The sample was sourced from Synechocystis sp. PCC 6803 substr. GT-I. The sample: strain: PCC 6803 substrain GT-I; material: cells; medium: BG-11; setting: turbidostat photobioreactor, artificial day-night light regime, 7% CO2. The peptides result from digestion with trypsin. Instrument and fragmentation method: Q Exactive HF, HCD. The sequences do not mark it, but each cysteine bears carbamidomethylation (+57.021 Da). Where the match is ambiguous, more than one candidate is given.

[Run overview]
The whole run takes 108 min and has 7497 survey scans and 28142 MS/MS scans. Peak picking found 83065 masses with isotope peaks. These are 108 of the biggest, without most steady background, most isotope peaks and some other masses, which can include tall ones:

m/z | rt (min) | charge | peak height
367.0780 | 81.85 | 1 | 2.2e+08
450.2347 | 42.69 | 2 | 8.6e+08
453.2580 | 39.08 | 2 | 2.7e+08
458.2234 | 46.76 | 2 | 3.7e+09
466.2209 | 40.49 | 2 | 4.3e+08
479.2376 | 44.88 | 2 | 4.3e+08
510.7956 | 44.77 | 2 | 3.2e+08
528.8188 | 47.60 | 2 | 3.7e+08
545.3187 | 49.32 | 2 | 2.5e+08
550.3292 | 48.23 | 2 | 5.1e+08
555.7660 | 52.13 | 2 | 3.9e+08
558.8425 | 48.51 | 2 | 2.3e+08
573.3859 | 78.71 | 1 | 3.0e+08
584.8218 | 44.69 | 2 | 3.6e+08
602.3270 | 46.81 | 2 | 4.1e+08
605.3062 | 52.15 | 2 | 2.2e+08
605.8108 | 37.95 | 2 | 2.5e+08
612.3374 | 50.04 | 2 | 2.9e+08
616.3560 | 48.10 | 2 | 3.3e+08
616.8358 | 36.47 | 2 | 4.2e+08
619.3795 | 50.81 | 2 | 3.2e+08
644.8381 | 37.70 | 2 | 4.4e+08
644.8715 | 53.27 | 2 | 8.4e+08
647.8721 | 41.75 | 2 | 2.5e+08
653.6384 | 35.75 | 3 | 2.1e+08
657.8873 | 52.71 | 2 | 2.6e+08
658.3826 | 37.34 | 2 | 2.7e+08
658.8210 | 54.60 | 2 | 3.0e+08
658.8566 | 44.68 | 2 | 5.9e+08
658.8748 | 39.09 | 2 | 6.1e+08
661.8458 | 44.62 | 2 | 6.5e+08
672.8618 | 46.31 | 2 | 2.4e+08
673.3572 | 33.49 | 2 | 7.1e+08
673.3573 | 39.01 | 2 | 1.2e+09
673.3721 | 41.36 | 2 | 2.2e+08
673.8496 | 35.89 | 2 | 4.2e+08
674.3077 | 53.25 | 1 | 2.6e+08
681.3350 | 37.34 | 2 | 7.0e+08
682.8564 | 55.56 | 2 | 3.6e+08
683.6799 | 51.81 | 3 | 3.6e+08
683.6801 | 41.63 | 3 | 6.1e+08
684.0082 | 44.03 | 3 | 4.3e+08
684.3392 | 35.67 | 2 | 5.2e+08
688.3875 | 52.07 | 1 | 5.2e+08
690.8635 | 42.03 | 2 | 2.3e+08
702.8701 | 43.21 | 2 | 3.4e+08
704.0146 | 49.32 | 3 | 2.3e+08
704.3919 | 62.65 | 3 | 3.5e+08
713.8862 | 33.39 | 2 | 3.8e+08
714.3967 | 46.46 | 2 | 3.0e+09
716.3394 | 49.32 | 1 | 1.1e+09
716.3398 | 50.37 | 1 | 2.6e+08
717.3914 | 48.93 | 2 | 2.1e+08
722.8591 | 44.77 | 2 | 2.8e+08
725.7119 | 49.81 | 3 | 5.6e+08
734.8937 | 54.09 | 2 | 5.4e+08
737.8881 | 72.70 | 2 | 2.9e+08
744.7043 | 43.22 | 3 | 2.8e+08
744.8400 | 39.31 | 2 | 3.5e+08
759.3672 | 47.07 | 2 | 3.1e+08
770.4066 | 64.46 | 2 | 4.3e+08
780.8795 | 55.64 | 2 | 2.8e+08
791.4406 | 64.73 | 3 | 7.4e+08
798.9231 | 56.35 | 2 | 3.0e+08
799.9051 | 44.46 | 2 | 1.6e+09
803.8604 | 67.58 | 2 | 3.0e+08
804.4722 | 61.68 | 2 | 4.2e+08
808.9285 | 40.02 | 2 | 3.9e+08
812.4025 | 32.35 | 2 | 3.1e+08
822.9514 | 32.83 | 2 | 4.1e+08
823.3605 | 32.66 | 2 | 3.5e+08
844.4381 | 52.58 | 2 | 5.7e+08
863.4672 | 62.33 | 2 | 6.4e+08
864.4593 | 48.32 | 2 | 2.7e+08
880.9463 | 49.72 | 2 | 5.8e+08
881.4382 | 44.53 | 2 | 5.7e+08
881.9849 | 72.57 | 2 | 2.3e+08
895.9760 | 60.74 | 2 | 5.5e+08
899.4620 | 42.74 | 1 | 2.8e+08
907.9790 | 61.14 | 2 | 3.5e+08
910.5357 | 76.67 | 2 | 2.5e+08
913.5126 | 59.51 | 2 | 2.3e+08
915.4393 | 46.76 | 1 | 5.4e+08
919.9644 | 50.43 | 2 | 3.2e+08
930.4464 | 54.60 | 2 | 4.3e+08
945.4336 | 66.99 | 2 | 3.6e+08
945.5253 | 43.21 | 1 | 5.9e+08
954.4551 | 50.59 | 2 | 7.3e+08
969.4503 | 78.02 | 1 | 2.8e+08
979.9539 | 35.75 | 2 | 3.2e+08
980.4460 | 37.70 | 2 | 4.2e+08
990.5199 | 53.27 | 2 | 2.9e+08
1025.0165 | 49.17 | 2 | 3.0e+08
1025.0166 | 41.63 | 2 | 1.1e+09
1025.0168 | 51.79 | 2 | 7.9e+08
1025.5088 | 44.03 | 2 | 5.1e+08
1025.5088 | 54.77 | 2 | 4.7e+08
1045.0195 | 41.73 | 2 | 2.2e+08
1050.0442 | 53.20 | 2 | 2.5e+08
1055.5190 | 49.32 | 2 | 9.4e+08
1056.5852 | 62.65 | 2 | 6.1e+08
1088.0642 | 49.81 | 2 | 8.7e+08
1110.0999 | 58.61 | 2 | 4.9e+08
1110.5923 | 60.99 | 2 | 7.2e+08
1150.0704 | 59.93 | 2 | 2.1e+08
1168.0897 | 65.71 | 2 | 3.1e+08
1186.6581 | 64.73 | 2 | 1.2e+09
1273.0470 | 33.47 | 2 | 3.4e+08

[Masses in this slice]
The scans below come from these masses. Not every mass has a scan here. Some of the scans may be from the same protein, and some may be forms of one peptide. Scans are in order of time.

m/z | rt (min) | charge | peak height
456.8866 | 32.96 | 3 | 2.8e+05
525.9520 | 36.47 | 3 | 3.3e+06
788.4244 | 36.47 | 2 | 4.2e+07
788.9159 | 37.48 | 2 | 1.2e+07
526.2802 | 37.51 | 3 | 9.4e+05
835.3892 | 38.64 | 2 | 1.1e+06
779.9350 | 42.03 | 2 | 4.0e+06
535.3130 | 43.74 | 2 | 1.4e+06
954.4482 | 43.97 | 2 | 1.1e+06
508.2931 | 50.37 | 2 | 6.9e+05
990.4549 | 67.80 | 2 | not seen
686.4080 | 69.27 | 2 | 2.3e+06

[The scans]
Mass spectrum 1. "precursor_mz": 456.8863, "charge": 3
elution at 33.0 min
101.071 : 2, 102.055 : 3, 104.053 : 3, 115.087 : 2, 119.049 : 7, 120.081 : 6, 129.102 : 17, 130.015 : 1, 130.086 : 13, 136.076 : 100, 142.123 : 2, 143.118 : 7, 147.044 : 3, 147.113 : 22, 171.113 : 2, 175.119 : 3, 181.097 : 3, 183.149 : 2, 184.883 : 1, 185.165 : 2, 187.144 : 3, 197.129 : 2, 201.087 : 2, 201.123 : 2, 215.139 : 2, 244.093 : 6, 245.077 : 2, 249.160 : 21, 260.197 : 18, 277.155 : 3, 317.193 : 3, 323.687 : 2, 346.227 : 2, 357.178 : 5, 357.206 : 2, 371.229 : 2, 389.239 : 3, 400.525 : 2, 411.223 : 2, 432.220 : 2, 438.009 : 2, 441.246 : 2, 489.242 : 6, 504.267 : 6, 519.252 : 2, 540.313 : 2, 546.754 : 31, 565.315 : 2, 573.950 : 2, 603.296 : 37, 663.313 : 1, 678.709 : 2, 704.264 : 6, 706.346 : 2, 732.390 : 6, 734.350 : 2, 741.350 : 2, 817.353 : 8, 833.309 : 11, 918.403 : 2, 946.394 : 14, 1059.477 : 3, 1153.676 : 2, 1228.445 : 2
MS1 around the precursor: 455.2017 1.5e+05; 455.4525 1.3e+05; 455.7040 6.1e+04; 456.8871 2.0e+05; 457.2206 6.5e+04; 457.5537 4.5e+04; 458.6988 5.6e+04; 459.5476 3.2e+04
Assigned peaks:
y(1) +K 147.113
y(2) +L 260.197
y(3) +E 389.239
y(4) +D 504.267
y(6) +AM 706.346
y(8) 2+ +RN(+0.98) 489.242
y(9) 2+ +D 546.754
y(10) 2+ +L 603.296
b(2) +YL 277.155
b(5) +DRN(+0.98) 663.313
b(6) +A 734.350
y(1)-H2O 129.102
y(1)-NH3 130.086
y(3)-H2O 371.229
a(2) 249.160
int. DE 245.077
imm(E) 102.055
imm(M) 104.053
imm(Y) 136.076
First choice: YLDRN(+0.98)AMDELK
ID confidence: 99%
Protein: Allophycocyanin subunit beta-18 (apcF, P74551)

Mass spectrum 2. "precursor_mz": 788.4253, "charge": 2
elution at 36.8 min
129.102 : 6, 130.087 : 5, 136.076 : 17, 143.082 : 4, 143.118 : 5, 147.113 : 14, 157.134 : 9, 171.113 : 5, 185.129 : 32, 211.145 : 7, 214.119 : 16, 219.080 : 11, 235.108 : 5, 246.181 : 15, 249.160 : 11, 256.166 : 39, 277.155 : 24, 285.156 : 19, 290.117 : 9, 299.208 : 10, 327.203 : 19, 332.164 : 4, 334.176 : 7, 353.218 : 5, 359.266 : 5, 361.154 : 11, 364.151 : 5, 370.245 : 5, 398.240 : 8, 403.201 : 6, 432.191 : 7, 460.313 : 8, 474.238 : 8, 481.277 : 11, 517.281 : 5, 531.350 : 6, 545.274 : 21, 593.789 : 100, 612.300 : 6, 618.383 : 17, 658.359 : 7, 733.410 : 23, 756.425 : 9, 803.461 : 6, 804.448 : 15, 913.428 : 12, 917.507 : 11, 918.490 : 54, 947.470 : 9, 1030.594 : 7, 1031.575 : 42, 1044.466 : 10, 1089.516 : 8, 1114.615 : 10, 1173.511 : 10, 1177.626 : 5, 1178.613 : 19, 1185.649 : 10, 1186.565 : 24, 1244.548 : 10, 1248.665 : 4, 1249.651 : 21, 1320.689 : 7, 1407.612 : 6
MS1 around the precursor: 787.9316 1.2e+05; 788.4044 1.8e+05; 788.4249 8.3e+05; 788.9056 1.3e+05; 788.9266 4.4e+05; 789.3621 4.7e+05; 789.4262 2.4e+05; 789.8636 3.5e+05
Assigned peaks:
y(1) +K 147.113
y(2) +V 246.181
y(3) +I 359.266
y(4) +T 460.313
y(5) +A 531.350
y(6) +S 618.383
y(7) +N(+0.98) 733.410
y(8) +A 804.448
y(9) +N 918.490
y(10) +I 1031.575
y(11) +M(+15.99) 1178.613
y(12) +A 1249.651
y(13) +A 1320.689
b(2) +IA 185.129
b(3) +A 256.166
b(4) +A 327.203
b(5) +A 398.240
b(6) +M(+15.99) 545.274
b(7) +I 658.359
y(1)-H2O 129.102
y(1)-NH3 130.087
y(11)-CH4SO 1114.615
y(12)-CH4SO 1185.649
b(6)-CH4SO 481.277
a(2) 157.134
a(4) 299.208
a(5) 370.245
a(6) 517.281
precursor-CH4SO 2+ 756.425
int. AA 143.082
int. AAA 214.119
int. AM(+15.99) 219.080
int. AAAA 285.156
int. AAM(+15.99) 290.117
int. AM(+15.99)I 332.164
int. AAAM(+15.99) 361.154
int. AAM(+15.99)I 403.201
First choice: IAAAAM(+15.99)INAN(+0.98)SATIVK
ID confidence: 98%
Protein: Allophycocyanin subunit beta-18 (apcF, P74551)

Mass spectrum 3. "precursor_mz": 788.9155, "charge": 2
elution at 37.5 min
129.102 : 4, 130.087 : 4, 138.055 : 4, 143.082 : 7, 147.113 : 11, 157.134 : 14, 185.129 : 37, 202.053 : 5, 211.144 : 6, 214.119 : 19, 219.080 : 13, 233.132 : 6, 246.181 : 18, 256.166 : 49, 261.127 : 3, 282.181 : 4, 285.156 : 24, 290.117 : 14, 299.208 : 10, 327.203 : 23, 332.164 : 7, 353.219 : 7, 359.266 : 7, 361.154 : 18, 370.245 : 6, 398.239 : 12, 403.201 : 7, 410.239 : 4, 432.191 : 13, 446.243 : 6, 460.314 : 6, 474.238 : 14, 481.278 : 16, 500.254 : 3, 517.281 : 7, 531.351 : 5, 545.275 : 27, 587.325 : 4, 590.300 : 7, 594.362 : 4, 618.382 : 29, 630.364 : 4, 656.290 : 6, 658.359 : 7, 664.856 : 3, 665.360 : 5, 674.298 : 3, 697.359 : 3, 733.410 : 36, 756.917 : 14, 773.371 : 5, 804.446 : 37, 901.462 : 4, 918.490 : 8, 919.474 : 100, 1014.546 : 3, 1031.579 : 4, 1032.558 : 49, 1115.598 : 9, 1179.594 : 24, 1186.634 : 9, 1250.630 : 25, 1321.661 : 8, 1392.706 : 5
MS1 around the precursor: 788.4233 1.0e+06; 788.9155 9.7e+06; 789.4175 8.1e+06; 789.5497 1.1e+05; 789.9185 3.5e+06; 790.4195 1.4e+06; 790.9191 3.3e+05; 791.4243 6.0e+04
Relative to scan 2, the neutral mass is about 0.98 Da heavier. Recurring here: that scan's y(1), y(2), y(3), y(4), y(5), y(6), y(7) and y(8). Moved by the same mass: that scan's y(9) to 919.474, y(10) to 1032.558, y(11) to 1179.594, y(12) to 1250.630, y(13) to 1321.661.
Assigned peaks:
y(1) +K 147.113
y(2) +V 246.181
y(3) +I 359.266
y(4) +T 460.314
y(5) +A 531.351
y(6) +S 618.382
y(7) +N(+0.98) 733.410
y(8) +A 804.446
y(9) +N(+0.98) 919.474
y(10) +I 1032.558
y(11) +M(+15.99) 1179.594
y(11) 2+ 590.300
y(12) +A 1250.630
y(13) +A 1321.661
y(14) +A 1392.706
b(2) +IA 185.129
b(3) +A 256.166
b(4) +A 327.203
b(5) +A 398.239
b(6) +M(+15.99) 545.275
b(7) +I 658.359
y(1)-H2O 129.102
y(1)-NH3 130.087
y(9)-H2O 901.462
y(10)-H2O 1014.546
y(11)-CH4SO 1115.598
y(12)-CH4SO 1186.634
b(6)-CH4SO 481.278
b(7)-CH4SO 594.362
a(2) 157.134
a(4) 299.208
a(5) 370.245
a(6) 517.281
a(7) 630.364
precursor-CH4SO 2+ 756.917
int. AA 143.082
int. AAA 214.119
int. AM(+15.99) 219.080
int. M(+15.99)I-CO 233.132
int. M(+15.99)I 261.127
int. AAAA 285.156
int. AAM(+15.99) 290.117
int. AM(+15.99)I 332.164
int. AAAM(+15.99) 361.154
int. AAM(+15.99)I 403.201
First choice: IAAAAM(+15.99)IN(+0.98)AN(+0.98)SATIVK
ID confidence: 99%
Protein: Allophycocyanin subunit beta-18 (apcF, P74551)

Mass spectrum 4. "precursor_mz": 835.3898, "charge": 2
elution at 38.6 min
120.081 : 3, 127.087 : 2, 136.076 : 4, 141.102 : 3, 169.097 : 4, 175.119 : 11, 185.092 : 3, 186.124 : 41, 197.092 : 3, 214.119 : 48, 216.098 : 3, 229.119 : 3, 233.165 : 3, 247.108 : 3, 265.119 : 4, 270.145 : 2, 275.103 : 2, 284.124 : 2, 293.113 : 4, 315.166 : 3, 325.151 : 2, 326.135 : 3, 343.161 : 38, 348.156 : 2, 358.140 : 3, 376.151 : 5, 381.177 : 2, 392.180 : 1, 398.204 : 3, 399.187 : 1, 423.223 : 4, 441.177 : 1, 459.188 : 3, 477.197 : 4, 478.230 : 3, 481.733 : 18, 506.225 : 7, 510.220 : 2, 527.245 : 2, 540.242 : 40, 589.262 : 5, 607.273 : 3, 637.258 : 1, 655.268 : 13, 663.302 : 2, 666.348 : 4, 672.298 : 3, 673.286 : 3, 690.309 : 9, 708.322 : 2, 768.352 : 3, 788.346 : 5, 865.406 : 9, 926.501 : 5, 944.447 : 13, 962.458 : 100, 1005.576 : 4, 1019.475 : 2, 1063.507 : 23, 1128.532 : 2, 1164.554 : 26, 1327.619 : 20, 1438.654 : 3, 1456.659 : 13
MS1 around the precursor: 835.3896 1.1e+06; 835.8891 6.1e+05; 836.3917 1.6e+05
Assigned peaks:
y(1) +R 175.119
y(4) +SYD 540.242
y(5) +N(+0.98) 655.268
y(6) +L 768.352
y(7) +P 865.406
y(8) +P 962.458
y(8) 2+ 481.733
y(9) +T 1063.507
y(10) +T 1164.554
y(11) +Y 1327.619
y(12) +E 1456.659
b(2) +NV 214.119
b(3) +E 343.161
b(4) +Y 506.225
b(5) +T 607.273
b(6) +T 708.322
y(5)-H2O 637.258
y(8)-H2O 944.447
y(12)-H2O 1438.654
b(2)-NH3 197.092
b(3)-H2O 325.151
b(3)-NH3 326.135
b(5)-H2O 589.262
b(6)-H2O 690.309
b(7)-NH3 788.346
a(2) 186.124
a(3) 315.166
a(4) 478.230
int. VE 229.119
int. YT-H2O 247.108
int. YT 265.119
int. EY-H2O 275.103
int. EY 293.113
int. VEY 392.180
int. PPLN(+0.98) 423.223
imm(Y) 136.076
First choice: NVEYTTPPLN(+0.98)SYDR
ID confidence: 99%
Protein: Slr0990 protein (slr0990, P74515)

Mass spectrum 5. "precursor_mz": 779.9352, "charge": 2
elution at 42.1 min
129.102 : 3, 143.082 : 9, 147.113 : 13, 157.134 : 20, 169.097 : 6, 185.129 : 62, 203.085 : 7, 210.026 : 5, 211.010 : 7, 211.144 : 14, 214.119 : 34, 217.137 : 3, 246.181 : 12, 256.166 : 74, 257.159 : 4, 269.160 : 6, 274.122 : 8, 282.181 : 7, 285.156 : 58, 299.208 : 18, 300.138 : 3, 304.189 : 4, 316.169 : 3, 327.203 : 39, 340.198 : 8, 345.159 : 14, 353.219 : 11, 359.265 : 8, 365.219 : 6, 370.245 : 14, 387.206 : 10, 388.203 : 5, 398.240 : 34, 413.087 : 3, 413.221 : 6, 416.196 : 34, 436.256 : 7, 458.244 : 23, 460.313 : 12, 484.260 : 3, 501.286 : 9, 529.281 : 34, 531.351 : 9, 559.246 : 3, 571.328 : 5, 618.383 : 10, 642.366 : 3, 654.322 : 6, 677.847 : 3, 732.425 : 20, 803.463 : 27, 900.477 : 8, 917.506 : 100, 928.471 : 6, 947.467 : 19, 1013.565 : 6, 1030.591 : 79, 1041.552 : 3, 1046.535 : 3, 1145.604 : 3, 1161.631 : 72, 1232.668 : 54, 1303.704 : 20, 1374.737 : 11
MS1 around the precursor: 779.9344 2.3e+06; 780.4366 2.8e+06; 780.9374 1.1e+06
Compared with scan 2, this peptide measures about 16.98 Da lighter. The peaks in common include scan 2's b(4), b(5), y(1), y(2), y(3), y(4), y(5) and y(6). Shifted by that mass: that scan's y(11) to 1161.631, y(12) to 1232.668, y(13) to 1303.704.
Assigned peaks:
y(1) +K 147.113
y(2) +V 246.181
y(3) +I 359.265
y(4) +T 460.313
y(5) +A 531.351
y(6) +S 618.383
y(7) +N 732.425
y(8) +A 803.463
y(9) +N 917.506
y(10) +I 1030.591
y(11) +M 1161.631
y(12) +A 1232.668
y(13) +A 1303.704
y(14) +A 1374.737
b(2) +IA 185.129
b(3) +A 256.166
b(4) +A 327.203
b(5) +A 398.240
b(6) +M 529.281
b(7) +I 642.366
y(1)-H2O 129.102
y(9)-NH3 900.477
y(10)-NH3 1013.565
a(2) 157.134
a(4) 299.208
a(5) 370.245
a(6) 501.286
int. AA 143.082
int. AM 203.085
int. AAA 214.119
int. AAM 274.122
int. AAAA 285.156
int. AMI 316.169
int. AAAM 345.159
int. AAMI 387.206
First choice: IAAAAMINANSATIVK
ID confidence: 99%
Protein: Allophycocyanin subunit beta-18 (apcF, P74551)

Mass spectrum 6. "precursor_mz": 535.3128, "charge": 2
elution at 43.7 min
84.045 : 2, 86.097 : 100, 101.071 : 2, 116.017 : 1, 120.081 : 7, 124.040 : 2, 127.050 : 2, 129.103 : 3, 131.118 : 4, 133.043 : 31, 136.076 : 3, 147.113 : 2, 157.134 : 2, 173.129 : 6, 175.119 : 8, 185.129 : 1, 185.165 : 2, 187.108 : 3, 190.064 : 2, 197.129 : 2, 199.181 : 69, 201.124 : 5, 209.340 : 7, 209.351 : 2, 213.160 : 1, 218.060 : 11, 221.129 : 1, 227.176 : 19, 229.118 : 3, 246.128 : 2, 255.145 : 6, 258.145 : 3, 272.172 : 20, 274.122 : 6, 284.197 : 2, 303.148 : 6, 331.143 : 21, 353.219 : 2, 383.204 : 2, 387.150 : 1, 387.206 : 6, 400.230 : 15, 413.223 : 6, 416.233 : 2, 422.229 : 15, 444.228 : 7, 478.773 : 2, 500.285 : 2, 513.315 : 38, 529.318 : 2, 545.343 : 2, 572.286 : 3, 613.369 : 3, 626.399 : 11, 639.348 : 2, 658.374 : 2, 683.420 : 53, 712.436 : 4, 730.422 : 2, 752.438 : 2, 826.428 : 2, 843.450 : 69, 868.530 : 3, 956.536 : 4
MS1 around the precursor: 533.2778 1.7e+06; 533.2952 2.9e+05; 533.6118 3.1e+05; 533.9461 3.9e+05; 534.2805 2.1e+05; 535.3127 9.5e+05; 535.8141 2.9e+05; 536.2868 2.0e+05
Assigned peaks:
y(1) +R 175.119
y(2) +P 272.172
y(3) +Q 400.230
y(4) +L 513.315
y(5) +I 626.399
y(6) +G 683.420
y(7) +C 843.450
y(7) 2+ 422.229
y(8) +L 956.536
y(8) 2+ 478.773
b(2) +LL 227.176
b(3) +C 387.206
b(4) +G 444.228
y(2)-NH3 255.145
y(3)-NH3 383.204
y(7)-NH3 826.428
a(2) 199.181
a(4) 416.233
int. CG-CO 190.064
int. CG 218.060
int. LC-CO 246.128
int. LC 274.122
int. GIL 284.197
int. LCG 331.143
imm(Q-NH3) 84.045
imm(L/I) 86.097
imm(Q) 101.071
imm(C(cam)) 133.043
First choice: LLCGILQPR
ID confidence: 99%
Protein: Slr0990 protein (slr0990, P74515)

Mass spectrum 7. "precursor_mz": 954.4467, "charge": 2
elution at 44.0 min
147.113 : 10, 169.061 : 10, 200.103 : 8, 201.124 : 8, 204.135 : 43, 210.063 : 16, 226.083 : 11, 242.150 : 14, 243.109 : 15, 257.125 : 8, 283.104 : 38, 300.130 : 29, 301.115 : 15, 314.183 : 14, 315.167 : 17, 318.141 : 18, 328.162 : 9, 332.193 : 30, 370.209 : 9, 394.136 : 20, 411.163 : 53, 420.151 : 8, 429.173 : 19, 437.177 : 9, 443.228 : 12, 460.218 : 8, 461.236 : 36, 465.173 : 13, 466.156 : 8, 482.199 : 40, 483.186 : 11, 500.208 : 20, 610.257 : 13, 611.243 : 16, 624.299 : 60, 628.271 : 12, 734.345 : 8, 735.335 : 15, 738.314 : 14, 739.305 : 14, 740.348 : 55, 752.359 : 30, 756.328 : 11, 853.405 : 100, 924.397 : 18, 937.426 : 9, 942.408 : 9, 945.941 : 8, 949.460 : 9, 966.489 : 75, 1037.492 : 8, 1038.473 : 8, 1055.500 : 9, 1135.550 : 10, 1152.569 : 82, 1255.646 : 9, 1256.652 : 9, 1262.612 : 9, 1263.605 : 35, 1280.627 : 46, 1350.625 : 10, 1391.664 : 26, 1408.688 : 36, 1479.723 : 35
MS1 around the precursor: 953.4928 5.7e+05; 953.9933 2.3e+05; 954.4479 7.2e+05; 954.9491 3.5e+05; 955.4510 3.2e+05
Assigned peaks:
y(1) +K 147.113
y(2) +G 204.135
y(3) +Q 332.193
y(4) +E 461.236
y(5) +Y 624.299
y(6) +Q 752.359
y(7) +T 853.405
y(8) +L 966.489
y(9) +W 1152.569
y(10) +Q 1280.627
y(11) +Q 1408.688
y(12) +A 1479.723
b(3) +EGN 301.115
b(4) +Q 429.173
b(5) +A 500.208
b(6) +Q 628.271
b(7) +Q 756.328
b(8) +W 942.408
b(9) +L 1055.500
y(3)-H2O 314.183
y(3)-NH3 315.167
y(4)-H2O 443.228
y(6)-H2O 734.345
y(6)-NH3 735.335
y(8)-NH3 949.460
y(9)-NH3 1135.550
y(10)-H2O 1262.612
y(10)-NH3 1263.605
y(11)-NH3 1391.664
b(2)-H2O 169.061
b(3)-H2O 283.104
b(4)-H2O 411.163
b(5)-H2O 482.199
b(5)-NH3 483.186
b(6)-H2O 610.257
b(6)-NH3 611.243
b(7)-H2O 738.314
b(7)-NH3 739.305
b(8)-H2O 924.397
b(9)-NH3 1038.473
precursor-NH3 2+ 945.941
int. QA 200.103
int. NQ 243.109
int. QQ 257.125
int. GNQ 300.130
int. QAQ 328.162
First choice: EGNQAQQWLTQYEQGK
ID confidence: 99%
Protein: Slr0990 protein (slr0990, P74515)

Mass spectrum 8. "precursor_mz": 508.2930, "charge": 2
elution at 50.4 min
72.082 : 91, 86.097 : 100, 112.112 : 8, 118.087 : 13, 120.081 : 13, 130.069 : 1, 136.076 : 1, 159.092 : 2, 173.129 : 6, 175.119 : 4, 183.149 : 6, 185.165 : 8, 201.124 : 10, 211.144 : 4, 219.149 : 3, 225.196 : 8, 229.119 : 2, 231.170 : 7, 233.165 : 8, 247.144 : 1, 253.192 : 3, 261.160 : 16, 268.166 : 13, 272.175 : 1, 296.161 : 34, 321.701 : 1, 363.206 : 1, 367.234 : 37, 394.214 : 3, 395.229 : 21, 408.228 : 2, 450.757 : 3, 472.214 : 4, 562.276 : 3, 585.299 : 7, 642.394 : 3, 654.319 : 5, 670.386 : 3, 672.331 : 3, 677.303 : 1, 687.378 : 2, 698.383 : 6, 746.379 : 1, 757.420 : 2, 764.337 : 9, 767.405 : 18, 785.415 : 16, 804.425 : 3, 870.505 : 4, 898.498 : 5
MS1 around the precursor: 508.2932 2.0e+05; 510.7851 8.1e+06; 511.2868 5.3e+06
Assigned peaks:
y(1) +V 118.087
y(2) +L 231.170
b(4) 472.214
b(5) +I 585.299
b(6) +L 698.383
b(7) +S 785.415
b(8) +L 898.498
b(7)-H2O 767.405
a(6) 670.386
a(7) 757.420
a(8) 870.505
int. LS-CO 173.129
int. LS 201.124
imm(V) 72.082
imm(L/I) 86.097
First choice: ARDEILSLV
ID confidence: 99%
Protein: Slr0990 protein (slr0990, P74515)

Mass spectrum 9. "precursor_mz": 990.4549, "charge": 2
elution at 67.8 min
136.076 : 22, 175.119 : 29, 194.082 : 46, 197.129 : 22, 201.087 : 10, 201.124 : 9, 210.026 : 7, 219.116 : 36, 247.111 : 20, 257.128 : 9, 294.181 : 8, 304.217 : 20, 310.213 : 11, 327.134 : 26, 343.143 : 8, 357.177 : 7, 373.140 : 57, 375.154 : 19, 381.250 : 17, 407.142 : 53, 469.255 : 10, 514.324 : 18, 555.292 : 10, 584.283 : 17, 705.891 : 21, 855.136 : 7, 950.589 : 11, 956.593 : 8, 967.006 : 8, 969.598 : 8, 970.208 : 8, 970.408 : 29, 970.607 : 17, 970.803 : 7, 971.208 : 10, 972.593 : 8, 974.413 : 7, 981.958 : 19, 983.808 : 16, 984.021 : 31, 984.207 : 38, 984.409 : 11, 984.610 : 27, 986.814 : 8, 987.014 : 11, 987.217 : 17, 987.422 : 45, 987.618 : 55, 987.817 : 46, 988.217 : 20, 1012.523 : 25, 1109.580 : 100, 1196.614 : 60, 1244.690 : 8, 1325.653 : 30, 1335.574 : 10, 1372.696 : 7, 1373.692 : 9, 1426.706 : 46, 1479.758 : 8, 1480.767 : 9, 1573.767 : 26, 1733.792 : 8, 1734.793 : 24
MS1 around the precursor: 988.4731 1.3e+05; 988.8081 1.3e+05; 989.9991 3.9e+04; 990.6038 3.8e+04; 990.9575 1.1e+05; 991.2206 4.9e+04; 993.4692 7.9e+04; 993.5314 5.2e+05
Assigned peaks:
y(1) +R 175.119
y(3) +FF 469.255
y(4) +D 584.283
y(8) 1012.523
y(9) +P 1109.580
y(9) 2+ 555.292
y(10) +S 1196.614
y(11) +E 1325.653
y(12) +T 1426.706
y(13) +F 1573.767
y(14) +C 1733.792
b(2) +M(+15.99)V 247.111
b(3) +C 407.142
b(3)-CH4SO 343.143
a(2) 219.116
First choice: M(+15.99)VCFTESPPFALDFFR
ID confidence: 99%
Protein: Slr0468 protein (slr0468, Q55165)

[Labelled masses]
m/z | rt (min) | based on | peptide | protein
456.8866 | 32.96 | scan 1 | YLDRN(+0.98)AMDELK | apcF
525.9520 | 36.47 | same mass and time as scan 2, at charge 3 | IAAAAM(+15.99)INAN(+0.98)SATIVK | apcF
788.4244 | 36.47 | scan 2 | IAAAAM(+15.99)INAN(+0.98)SATIVK | apcF
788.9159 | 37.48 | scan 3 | IAAAAM(+15.99)IN(+0.98)AN(+0.98)SATIVK | apcF
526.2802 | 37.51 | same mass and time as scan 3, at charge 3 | IAAAAM(+15.99)IN(+0.98)AN(+0.98)SATIVK | apcF
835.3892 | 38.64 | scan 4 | NVEYTTPPLN(+0.98)SYDR | Slr0990 protein (P74515)
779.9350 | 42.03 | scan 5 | IAAAAMINANSATIVK | apcF
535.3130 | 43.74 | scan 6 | LLCGILQPR | Slr0990 protein (P74515)
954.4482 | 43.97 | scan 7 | EGNQAQQWLTQYEQGK | Slr0990 protein (P74515)
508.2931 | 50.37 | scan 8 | ARDEILSLV | Slr0990 protein (P74515)
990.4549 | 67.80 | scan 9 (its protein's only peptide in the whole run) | M(+15.99)VCFTESPPFALDFFR | Slr0468 protein (Q55165) (rests on one peptide)
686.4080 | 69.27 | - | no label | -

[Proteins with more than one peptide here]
- Scans 1, 2, 3 and 5: 2 peptides of Allophycocyanin subunit beta-18 (apcF, P74551). These scans cover residues 18-28 and 38-53 of its 169 residues.
- Scans 4, 6, 7 and 8: 4 peptides of Slr0990 protein (slr0990, P74515). These scans cover residues 42-64, 335-350 and 381-389 of its 389 residues.